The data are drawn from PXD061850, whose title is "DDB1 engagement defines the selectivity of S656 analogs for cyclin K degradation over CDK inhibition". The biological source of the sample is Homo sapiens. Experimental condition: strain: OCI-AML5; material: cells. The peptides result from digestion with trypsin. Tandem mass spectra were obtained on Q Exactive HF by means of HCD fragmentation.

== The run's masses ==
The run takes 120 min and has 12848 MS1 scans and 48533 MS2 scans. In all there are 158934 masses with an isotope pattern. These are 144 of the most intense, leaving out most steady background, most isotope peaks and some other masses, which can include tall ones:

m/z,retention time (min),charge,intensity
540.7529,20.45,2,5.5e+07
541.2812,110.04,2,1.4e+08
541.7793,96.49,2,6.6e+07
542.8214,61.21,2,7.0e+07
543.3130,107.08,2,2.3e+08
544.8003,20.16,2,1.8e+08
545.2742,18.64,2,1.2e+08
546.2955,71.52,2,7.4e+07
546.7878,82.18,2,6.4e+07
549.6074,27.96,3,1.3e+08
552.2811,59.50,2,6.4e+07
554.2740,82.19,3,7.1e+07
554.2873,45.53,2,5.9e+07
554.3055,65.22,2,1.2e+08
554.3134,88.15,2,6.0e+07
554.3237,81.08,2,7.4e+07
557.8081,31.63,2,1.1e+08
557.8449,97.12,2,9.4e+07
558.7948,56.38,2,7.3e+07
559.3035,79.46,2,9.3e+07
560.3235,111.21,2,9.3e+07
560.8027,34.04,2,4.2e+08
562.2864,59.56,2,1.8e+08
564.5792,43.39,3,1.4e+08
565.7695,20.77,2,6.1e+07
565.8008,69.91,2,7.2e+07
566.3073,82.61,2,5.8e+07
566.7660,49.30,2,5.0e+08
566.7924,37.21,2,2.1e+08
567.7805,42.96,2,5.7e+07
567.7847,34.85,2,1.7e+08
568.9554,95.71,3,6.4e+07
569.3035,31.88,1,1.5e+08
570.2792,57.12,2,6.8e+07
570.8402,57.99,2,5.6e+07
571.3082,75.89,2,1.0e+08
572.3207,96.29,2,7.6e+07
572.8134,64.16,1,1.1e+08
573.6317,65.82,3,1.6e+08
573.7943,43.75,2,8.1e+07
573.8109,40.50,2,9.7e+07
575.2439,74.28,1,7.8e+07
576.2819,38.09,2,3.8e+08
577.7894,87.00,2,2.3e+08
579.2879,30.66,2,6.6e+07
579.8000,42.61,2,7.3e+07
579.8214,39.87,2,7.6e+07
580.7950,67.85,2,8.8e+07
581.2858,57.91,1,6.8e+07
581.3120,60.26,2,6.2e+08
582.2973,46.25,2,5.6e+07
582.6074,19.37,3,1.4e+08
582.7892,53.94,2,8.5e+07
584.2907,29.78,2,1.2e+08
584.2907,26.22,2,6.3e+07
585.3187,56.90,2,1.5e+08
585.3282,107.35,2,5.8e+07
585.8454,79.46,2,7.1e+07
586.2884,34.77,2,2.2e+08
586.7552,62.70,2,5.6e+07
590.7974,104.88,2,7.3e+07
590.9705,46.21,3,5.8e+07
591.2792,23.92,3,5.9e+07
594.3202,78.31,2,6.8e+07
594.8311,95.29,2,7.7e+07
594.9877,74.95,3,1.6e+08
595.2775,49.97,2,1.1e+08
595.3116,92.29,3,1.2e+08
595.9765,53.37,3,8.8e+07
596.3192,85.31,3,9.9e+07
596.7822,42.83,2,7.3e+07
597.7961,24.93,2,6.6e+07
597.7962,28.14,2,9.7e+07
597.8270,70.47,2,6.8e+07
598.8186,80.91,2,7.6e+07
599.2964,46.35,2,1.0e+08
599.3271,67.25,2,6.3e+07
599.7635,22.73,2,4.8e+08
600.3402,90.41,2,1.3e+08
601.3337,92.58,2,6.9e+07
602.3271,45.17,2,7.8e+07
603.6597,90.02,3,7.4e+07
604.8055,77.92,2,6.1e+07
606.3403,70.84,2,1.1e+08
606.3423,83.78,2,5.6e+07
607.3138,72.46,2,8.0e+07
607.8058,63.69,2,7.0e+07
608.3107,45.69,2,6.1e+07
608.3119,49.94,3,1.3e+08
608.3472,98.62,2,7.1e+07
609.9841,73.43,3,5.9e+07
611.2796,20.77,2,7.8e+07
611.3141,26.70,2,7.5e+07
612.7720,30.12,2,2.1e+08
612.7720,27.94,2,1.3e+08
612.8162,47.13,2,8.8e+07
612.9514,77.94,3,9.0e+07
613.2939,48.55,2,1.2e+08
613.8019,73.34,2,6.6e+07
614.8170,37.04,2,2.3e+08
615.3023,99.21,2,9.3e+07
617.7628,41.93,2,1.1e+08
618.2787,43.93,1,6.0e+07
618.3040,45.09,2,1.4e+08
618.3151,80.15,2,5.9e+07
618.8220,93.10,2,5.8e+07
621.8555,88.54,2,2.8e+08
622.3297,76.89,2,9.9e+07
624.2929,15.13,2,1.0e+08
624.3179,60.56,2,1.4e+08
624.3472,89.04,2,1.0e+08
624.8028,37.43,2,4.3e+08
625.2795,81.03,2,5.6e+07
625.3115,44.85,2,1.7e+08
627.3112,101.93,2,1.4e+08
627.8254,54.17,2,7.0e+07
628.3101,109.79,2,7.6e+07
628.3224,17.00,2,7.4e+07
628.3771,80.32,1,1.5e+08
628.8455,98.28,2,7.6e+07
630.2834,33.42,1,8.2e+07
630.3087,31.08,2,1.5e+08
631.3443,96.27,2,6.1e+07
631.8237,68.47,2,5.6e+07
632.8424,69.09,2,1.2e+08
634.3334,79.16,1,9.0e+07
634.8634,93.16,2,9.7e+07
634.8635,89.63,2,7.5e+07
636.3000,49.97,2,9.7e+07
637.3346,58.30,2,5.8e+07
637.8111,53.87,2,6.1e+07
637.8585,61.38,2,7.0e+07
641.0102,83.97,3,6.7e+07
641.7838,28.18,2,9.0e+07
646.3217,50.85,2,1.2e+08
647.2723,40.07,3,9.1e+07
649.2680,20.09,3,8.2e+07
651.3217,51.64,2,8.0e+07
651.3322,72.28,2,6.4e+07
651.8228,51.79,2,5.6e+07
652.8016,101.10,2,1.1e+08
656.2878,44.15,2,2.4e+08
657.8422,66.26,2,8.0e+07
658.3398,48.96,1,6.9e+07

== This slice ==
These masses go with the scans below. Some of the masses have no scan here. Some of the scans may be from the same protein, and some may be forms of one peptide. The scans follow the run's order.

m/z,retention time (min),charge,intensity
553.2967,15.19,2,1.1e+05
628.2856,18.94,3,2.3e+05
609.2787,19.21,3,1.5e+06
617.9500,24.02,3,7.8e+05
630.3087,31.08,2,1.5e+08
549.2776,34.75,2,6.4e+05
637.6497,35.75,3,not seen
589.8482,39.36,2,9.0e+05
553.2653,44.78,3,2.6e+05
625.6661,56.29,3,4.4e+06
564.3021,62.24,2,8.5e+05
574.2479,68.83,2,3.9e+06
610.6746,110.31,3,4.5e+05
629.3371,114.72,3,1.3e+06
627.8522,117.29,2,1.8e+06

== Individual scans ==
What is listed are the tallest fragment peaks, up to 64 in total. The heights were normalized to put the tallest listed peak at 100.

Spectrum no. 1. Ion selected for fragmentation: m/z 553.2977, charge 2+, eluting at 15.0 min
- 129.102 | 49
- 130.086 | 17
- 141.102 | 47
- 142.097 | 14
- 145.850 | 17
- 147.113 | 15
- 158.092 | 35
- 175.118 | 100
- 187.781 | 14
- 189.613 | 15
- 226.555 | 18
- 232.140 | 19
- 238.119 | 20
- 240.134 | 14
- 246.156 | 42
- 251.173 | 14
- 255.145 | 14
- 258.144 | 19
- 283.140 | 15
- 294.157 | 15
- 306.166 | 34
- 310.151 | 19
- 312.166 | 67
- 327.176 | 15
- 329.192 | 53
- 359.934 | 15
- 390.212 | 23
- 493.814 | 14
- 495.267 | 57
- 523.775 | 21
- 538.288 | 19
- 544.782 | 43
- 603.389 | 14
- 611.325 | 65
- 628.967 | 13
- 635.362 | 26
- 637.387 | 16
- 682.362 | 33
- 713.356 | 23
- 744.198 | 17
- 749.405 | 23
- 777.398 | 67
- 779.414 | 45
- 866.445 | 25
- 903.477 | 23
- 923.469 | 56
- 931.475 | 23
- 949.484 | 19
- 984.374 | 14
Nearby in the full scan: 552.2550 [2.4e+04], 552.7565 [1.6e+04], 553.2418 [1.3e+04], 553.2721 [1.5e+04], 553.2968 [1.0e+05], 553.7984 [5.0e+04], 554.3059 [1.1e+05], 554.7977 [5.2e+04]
Peak identities:
mz,ion
175.118,y1
777.398,b8
312.166,y3-NH3
611.325,y6
495.267,b5
923.469,y10
329.192,y3
779.414,y8
544.782,parent-NH3²⁺
158.092,y1-NH3
306.166,y6²⁺
682.362,y7
866.445,y9
390.212,y8²⁺
903.477,a10
931.475,b10
749.405,a8
232.140,y2
310.151,b3-NH3
283.140,int(PAN)
327.176,b3
240.134,int(APA)
Possible identities:
1. [Delta:H(2)C(2)]-RGSPAPANPGR (0.90)

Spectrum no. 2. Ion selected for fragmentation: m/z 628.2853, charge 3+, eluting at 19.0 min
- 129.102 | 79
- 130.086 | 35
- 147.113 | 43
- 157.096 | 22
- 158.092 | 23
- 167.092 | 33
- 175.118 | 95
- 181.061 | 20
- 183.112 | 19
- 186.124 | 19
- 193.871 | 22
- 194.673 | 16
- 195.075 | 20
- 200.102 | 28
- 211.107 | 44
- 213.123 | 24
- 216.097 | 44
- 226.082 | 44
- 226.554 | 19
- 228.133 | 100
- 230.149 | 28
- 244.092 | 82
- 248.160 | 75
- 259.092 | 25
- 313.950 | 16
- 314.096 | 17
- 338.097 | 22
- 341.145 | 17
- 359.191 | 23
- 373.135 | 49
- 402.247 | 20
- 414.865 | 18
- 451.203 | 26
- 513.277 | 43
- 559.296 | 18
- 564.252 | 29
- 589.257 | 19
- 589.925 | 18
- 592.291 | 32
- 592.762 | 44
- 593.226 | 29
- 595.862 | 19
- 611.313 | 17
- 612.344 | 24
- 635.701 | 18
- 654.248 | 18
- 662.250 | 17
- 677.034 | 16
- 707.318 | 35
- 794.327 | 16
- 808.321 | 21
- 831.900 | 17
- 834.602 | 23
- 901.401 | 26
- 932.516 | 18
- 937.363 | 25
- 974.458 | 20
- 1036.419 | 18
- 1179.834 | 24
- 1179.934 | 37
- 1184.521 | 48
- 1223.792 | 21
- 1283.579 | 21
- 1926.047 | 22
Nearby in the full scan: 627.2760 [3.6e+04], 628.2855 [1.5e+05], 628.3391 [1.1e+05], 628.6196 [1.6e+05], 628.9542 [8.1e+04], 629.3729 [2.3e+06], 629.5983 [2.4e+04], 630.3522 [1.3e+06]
Peak identities:
mz,ion
228.133,b2
129.102,y1-H2O
248.160,y2
373.135,int(NEE)
1184.521,y10
211.107,b2-NH3
592.762,y10²⁺
147.113,y1
707.318,y6
130.086,y1-NH3
592.291,y5
564.252,y9²⁺
230.149,y2-H2O
901.401,y7
451.203,y7²⁺
359.191,y3-H2O
1283.579,y11
Possible identities:
1. VQNEEVGPEH[Carbamidomethyl]DSQETK (0.75)

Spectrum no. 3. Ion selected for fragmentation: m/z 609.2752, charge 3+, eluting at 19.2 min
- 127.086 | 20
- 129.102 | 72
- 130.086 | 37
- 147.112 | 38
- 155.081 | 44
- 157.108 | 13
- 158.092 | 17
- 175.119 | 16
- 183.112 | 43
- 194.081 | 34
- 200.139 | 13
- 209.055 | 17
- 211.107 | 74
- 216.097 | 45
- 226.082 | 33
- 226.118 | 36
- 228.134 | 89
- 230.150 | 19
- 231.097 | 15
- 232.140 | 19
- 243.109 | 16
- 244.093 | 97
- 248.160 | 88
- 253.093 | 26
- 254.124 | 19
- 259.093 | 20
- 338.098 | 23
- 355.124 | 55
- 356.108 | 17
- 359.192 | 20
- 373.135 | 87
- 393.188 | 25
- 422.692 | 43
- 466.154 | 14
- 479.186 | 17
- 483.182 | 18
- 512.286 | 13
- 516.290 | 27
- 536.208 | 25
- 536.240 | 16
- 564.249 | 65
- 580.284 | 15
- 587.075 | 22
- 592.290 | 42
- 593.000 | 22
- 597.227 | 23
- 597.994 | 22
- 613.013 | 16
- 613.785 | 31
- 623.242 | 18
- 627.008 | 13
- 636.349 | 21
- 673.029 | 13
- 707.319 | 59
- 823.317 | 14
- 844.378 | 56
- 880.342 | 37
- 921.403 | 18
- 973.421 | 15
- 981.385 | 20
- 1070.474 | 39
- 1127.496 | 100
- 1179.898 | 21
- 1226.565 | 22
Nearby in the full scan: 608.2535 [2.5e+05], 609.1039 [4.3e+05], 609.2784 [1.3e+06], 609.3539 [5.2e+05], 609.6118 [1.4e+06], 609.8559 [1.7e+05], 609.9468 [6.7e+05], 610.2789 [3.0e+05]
Peak identities:
mz,ion
1127.496,y10
244.093,int(NE)
228.134,b2
248.160,y2
373.135,int(NEE)
211.107,b2-NH3
129.102,y1-H2O
564.249,y10²⁺
707.319,y6
844.378,y7
355.124,int(NEE-H2O)
216.097,int(SQ)
155.081,int(GP)
422.692,y7²⁺
592.290,y5
1070.474,y9
147.112,y1
130.086,y1-NH3
226.082,int(NE-H2O)
613.785,y11²⁺
253.093,int(HD)
1226.565,y11
359.192,y3-H2O
259.093,int(EE)
127.086,int(GP-CO)
230.150,y2-H2O
479.186,int(PEHD)
243.109,int(QN)
973.421,y8
231.097,int(ET)
200.139,a2
Possible identities:
1. VQNEEVGPEHDSQETK (0.90)

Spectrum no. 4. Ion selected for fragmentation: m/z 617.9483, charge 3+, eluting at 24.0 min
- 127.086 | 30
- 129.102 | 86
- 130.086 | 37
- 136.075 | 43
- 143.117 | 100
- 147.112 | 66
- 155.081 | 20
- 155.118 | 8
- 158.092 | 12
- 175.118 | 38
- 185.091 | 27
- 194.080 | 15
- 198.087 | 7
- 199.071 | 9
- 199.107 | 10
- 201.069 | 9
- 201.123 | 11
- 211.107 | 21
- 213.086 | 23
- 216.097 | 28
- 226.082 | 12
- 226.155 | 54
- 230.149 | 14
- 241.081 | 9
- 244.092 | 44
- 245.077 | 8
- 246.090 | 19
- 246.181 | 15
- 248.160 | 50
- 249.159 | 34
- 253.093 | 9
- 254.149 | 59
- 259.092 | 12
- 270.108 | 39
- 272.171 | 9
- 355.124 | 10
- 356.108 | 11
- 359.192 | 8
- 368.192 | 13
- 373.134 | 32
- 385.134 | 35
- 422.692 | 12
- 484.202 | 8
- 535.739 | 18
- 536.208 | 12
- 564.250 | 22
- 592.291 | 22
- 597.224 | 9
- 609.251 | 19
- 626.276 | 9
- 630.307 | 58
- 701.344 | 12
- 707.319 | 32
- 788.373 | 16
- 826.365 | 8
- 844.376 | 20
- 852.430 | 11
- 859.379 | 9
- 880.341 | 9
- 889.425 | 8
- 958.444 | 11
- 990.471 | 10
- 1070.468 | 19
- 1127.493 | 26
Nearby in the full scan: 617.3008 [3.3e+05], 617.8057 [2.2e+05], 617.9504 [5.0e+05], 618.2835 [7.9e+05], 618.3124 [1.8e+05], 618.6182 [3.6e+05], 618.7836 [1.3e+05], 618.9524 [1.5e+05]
Against scan 3, the neutral mass is about 26.02 Da heavier. Recurring here: scan 3's y2, y5, y6, y7, y7²⁺, y9, y10 and y10²⁺. Moved by the same mass: that scan's b2 to 254.149.
Peak identities:
mz,ion
129.102,y1-H2O
147.112,y1
254.149,b2
226.155,a2
248.160,y2
130.086,y1-NH3
707.319,y6
373.134,int(NEE)
1127.493,y10
564.250,y10²⁺
592.291,y5
844.376,y7
609.251,b5-NH3
1070.468,y9
535.739,y9²⁺
230.149,y2-H2O
368.192,b3
422.692,y7²⁺
355.124,int(NEE-H2O)
626.276,b5
359.192,y3-H2O
826.365,y7-H2O
Possible identities:
1. [Delta:H(2)C(2)]-VQNEEVGPEHDSQETK (0.90)

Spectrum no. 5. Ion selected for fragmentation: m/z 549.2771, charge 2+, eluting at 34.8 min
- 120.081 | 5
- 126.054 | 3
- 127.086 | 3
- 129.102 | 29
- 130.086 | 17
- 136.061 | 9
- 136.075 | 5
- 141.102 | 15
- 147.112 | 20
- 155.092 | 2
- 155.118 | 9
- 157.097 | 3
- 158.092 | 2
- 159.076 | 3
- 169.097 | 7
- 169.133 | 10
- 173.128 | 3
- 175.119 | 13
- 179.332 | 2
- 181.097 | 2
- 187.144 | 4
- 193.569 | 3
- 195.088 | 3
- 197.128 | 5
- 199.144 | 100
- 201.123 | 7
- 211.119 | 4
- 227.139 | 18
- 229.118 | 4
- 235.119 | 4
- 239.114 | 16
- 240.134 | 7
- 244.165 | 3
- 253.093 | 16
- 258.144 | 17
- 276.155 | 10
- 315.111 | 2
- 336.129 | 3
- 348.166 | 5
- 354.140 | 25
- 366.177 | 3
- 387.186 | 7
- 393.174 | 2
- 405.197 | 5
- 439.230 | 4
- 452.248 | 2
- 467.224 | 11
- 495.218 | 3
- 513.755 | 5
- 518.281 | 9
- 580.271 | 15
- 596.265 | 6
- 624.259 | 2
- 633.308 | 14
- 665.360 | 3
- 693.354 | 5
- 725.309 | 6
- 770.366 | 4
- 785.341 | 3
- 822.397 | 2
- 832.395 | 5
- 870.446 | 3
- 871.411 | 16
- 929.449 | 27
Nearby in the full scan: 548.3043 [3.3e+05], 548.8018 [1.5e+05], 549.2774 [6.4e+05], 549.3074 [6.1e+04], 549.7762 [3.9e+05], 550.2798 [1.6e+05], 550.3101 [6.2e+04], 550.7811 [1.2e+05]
Peak identities:
mz,ion
199.144,a2
129.102,y1-H2O
354.140,int(THD)
147.112,y1
227.139,b2
130.086,y1-NH3
258.144,y2-H2O
871.411,y7
253.093,int(HD)
239.114,int(TH)
580.271,b5
633.308,y5
467.224,int(ITHD)
276.155,y2
518.281,y4
387.186,y3-H2O
201.123,int(DI-CO)
405.197,y3
693.354,b6
211.119,int(TH-CO)
770.366,y6
229.118,int(DI)
366.177,int(HDI)
665.360,a6
336.129,int(THD-H2O)
495.218,int(HDIE)
822.397,b7
Possible identities:
1. [Delta:H(2)C(2)]-SITHDIEEK (0.85)

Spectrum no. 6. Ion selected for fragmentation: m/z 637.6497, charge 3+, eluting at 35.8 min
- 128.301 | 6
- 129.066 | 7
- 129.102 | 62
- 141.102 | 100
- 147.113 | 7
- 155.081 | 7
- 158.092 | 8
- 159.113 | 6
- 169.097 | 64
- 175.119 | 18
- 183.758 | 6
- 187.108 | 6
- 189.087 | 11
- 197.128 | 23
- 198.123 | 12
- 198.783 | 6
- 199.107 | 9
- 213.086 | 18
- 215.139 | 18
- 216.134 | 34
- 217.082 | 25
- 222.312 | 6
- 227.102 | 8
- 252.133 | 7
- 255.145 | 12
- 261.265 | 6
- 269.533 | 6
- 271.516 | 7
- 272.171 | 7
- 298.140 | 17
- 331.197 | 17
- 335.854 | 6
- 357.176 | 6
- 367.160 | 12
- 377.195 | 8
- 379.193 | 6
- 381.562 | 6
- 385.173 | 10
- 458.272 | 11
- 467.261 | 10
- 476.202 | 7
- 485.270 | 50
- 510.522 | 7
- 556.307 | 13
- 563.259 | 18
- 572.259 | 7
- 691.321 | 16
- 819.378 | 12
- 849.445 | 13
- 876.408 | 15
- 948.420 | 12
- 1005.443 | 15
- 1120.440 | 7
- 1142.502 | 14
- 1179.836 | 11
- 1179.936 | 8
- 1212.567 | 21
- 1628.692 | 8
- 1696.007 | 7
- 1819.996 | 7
Peak identities:
mz,ion
141.102,a2
169.097,b2
129.102,y1-H2O
485.270,y5
216.134,y2-H2O
217.082,int(ES)
1212.567,y12
213.086,int(PD)
298.140,b3
331.197,y3
556.307,y6
367.160,b4-H2O
189.087,int(ES-CO)
467.261,y5-H2O
385.173,b4
252.133,int(PGP)
147.113,y1
155.081,int(PG)
159.113,int(SV-CO)
357.176,a4
187.108,int(SV)
Possible identities:
1. [Delta:H(2)C(2)]-AAESVSKPDVSEEAPGPSK (0.40)

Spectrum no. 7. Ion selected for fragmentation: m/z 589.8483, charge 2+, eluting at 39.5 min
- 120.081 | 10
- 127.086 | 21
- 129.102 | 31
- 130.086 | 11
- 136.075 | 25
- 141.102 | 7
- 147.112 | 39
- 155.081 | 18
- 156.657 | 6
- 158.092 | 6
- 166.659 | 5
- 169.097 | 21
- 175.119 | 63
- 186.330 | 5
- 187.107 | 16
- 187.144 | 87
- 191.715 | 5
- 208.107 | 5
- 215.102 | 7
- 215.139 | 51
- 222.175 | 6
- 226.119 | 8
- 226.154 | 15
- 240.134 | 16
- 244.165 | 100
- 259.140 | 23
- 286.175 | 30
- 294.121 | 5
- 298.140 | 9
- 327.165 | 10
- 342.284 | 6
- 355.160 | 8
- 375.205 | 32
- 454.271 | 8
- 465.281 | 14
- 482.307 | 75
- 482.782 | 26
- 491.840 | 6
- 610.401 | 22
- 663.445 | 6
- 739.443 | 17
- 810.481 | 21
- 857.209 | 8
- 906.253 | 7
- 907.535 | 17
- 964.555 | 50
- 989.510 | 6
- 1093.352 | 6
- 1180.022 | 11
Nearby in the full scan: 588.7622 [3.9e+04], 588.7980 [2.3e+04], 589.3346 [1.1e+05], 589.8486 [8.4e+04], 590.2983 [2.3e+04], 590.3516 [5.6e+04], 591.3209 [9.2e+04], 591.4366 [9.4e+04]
Peak identities:
mz,ion
244.165,a3
187.144,a2
482.307,y4
175.119,y1
215.139,b2
964.555,y9
482.782,y9²⁺
610.401,y5
810.481,y7
169.097,int(PA)
127.086,int(GP-CO)
155.081,int(GP)
907.535,y8
739.443,y6
226.154,int(KP)
465.281,y4-NH3
298.140,int(PAE)
226.119,int(GPA)
355.160,int(GPAE)
454.271,y8²⁺
141.102,int(PA-CO)
158.092,y1-NH3
Possible identities:
1. TLGPAEKPPLR (0.99)

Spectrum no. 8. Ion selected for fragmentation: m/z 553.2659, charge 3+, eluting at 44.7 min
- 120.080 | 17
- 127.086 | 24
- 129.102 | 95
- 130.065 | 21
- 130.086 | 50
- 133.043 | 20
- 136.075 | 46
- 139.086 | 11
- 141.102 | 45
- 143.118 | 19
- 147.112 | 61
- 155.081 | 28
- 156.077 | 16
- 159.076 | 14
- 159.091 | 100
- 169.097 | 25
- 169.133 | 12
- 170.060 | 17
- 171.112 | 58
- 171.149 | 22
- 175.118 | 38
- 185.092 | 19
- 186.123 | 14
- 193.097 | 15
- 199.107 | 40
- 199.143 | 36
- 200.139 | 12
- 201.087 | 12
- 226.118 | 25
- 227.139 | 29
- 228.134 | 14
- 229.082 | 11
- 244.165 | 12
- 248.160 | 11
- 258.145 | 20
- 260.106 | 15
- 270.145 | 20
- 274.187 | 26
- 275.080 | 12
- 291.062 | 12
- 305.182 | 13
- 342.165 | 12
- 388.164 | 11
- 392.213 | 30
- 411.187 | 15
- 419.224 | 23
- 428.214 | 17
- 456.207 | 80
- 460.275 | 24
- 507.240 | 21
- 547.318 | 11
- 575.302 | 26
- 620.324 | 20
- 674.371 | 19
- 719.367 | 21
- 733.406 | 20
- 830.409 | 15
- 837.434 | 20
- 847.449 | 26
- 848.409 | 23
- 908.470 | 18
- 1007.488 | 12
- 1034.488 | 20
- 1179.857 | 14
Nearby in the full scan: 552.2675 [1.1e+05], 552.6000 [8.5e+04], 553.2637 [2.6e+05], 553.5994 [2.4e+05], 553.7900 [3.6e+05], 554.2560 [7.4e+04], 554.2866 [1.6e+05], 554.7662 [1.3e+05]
Peak identities:
mz,ion
159.091,imm W
129.102,y1-H2O
456.207,b4
147.112,y1
130.086,y1-NH3
199.143,a2
227.139,b2
848.409,y8
419.224,y4
719.367,y7
1034.488,y9
428.214,a4
342.165,b3
547.318,y5
248.160,y2
Possible identities:
1. [Delta:H(2)C(2)]-LSDNPAWEGDKGNTK (0.90)

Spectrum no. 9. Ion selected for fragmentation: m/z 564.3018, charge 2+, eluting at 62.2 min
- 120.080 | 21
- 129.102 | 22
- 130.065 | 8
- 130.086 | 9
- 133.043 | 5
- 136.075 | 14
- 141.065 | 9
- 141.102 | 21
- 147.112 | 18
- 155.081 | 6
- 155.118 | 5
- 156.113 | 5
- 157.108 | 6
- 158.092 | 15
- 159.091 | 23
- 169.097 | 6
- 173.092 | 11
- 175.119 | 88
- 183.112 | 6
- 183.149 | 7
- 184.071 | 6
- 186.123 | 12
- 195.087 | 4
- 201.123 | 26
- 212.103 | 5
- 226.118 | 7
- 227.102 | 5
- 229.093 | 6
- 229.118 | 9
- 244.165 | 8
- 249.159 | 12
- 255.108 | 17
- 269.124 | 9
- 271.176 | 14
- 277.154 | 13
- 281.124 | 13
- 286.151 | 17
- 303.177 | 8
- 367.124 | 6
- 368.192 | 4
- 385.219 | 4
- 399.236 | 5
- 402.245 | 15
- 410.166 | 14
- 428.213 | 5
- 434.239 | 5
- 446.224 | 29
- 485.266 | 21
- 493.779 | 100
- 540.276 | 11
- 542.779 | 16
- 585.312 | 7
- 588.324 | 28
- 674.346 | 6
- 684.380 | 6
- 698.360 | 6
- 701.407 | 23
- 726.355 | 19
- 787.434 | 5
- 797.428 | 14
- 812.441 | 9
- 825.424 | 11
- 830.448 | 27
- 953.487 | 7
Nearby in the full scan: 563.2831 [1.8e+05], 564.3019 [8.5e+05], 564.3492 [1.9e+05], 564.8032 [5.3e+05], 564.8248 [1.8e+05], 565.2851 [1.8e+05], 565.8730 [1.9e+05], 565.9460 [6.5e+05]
Peak identities:
mz,ion
493.779,y7²⁺
175.119,y1
588.324,y4
830.448,y6
159.091,imm W
701.407,y5
485.266,y7-NH3²⁺
726.355,b5
286.151,y2-NH3
158.092,y1-NH3
402.245,y3
797.428,a6
410.166,b3-NH3
281.124,b2-NH3
540.276,b4
825.424,b6
812.441,y6-H2O
303.177,y2
953.487,b7
585.312,int(RELW)
698.360,a5
684.380,y5-NH3
157.108,y1-H2O
399.236,int(REL)
385.219,y3-NH3
Possible identities:
1. [Delta:H(2)C(2)]-DRELWVQR (0.90)

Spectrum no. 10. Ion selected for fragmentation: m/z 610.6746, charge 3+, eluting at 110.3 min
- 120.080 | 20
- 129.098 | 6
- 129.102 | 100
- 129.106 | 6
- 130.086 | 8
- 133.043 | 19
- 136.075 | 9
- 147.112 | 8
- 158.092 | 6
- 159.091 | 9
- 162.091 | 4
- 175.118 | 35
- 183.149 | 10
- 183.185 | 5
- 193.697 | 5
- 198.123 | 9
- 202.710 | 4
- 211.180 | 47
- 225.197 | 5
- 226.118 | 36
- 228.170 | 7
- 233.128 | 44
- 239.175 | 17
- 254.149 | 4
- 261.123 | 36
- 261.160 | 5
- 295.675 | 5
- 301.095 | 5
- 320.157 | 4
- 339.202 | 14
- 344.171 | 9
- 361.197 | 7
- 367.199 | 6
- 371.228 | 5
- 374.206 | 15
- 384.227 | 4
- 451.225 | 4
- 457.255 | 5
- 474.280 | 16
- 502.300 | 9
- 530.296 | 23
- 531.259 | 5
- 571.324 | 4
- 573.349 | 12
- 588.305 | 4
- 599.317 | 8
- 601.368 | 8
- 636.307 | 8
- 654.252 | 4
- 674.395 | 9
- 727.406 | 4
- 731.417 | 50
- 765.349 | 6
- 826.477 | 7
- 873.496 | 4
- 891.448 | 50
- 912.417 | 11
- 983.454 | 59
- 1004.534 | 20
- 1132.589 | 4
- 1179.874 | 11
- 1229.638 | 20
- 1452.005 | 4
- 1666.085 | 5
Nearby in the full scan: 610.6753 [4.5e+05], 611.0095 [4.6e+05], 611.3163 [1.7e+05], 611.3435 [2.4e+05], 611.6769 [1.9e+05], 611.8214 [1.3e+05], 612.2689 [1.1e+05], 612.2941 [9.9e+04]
Peak identities:
mz,ion
731.417,y6
891.448,y7
175.118,y1
1004.534,y8
1229.638,y10
133.043,imm C(cam)
474.280,y3
374.206,int(PYL)
339.202,int(LPQ)
573.349,y4
674.395,y5
502.300,int(KPYL)
344.171,y2-NH3
159.091,imm W
136.075,imm Y
599.317,int(PYLPQ)
601.368,b5
361.197,y2
228.170,b2
826.477,b7
158.092,y1-NH3
457.255,y3-NH3
371.228,int(GTVL)
1132.589,y9
Possible identities:
1. VKPYLPQIC[Carbamidomethyl]GTVLWR (0.99)

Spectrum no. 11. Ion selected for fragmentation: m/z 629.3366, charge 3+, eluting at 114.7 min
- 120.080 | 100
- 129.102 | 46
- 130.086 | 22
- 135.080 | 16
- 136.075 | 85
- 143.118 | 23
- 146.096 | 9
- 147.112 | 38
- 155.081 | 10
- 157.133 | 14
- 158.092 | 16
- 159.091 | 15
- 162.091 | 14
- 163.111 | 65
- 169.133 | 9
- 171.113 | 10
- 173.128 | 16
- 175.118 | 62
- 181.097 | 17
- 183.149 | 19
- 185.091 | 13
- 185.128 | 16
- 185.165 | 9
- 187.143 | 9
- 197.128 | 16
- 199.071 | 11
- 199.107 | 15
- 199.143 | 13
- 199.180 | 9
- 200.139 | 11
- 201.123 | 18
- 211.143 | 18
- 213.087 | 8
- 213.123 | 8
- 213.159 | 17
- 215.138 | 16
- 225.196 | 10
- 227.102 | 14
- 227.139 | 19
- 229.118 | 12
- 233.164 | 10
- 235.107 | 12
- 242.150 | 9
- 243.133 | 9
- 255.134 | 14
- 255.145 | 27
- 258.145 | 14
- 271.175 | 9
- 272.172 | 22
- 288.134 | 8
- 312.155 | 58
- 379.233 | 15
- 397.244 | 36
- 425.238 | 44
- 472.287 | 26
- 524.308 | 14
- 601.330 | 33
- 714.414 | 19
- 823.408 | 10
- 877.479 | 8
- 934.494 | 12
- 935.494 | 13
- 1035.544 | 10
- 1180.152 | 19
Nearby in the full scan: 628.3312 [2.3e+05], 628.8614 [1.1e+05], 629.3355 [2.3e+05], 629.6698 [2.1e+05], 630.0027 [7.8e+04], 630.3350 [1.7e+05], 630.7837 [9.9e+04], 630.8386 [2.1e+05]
Peak identities:
mz,ion
136.075,imm Y
175.118,y1
312.155,b3
425.238,b4
397.244,a4
601.330,y5
255.145,y2-NH3
472.287,y4
272.172,y2
227.139,a2
714.414,y6
158.092,y1-NH3
524.308,b5
255.134,b2
935.494,y8 13C
934.494,y8
1035.544,y9
877.479,y7
Possible identities:
1. [Delta:H(2)C(2)]-LDGLVETPTGYIESLPR (0.90)

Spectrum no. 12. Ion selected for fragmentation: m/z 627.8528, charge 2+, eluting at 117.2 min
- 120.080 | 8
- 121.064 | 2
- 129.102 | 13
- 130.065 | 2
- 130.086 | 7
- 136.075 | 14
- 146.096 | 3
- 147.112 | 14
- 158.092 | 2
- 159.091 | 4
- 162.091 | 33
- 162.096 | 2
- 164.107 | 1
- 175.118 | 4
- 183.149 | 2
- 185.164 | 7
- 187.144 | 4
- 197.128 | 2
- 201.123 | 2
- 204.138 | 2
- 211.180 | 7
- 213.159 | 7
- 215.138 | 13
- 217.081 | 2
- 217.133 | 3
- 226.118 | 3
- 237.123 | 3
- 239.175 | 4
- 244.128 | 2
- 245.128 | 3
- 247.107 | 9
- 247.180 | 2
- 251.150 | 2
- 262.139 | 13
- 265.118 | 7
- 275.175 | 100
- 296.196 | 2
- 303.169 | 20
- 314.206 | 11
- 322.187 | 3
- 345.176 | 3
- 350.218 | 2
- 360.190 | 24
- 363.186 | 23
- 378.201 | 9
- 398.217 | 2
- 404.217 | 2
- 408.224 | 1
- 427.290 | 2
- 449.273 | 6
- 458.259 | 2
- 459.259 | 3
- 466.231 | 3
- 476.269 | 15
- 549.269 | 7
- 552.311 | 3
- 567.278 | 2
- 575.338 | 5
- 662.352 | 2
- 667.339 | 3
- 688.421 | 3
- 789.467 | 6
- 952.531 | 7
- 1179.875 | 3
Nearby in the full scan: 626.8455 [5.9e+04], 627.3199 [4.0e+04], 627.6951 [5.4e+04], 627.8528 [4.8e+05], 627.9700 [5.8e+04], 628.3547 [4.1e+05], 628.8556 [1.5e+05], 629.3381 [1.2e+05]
Peak identities:
mz,ion
275.175,a2
162.091,a1
360.190,int(LYT-H2O)
363.186,y3
303.169,b2
476.269,y4
136.075,imm Y
147.112,y1
129.102,y1-H2O
215.138,int(TL)
262.139,y2
314.206,int(TLV)
378.201,int(LYT)
247.107,int(YT-H2O)
265.118,int(YT)
952.531,y8
549.269,b4-H2O
185.164,int(LV-CO)
130.086,y1-NH3
213.159,int(LV)
789.467,y7
575.338,y5
187.144,int(TL-CO)
688.421,y6
237.123,int(YT-CO)
345.176,y3-H2O
466.231,b3
217.081,int(TD)
197.128,int(TL-H2O)
296.196,int(TLV-H2O)
662.352,b5-H2O
244.128,y2-H2O
567.278,b4
458.259,y4-H2O
427.290,int(TLVI)
Possible identities:
1. [Delta:H(2)C(2)]-YLYTLVITDK (0.85)

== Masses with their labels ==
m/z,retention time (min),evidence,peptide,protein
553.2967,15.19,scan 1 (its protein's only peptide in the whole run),[Delta:H(2)C(2)]-RGSPAPANPGR,RPS6KA4 (rests on one peptide)
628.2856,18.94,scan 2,VQNEEVGPEH[Carbamidomethyl]DSQETK (uncertain),"RCSD1, if the peptide is right"
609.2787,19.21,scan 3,VQNEEVGPEHDSQETK,RCSD1
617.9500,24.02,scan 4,[Delta:H(2)C(2)]-VQNEEVGPEHDSQETK,RCSD1
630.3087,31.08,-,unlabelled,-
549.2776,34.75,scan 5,[Delta:H(2)C(2)]-SITHDIEEK,SEPTIN9
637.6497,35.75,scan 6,[Delta:H(2)C(2)]-AAESVSKPDVSEEAPGPSK (only a guess),"RTF2, if the peptide is right"
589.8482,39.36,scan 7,TLGPAEKPPLR,RCSD1
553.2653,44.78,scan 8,[Delta:H(2)C(2)]-LSDNPAWEGDKGNTK,RTF2
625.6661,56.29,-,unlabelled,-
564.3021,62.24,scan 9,[Delta:H(2)C(2)]-DRELWVQR,UFC1
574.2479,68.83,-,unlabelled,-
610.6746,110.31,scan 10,VKPYLPQIC[Carbamidomethyl]GTVLWR,SF3B1
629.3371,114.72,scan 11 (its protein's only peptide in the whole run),[Delta:H(2)C(2)]-LDGLVETPTGYIESLPR,NAP1L1 (rests on one peptide)
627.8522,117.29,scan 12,[Delta:H(2)C(2)]-YLYTLVITDK,RPL38

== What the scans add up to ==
- Scans 3, 4 and 7: 2 peptides of CapZ-interacting protein (RCSD1, Q6JBY9). These scans cover residues 230-240 and 322-337 of its 416 residues. Scan 2 may belong here too.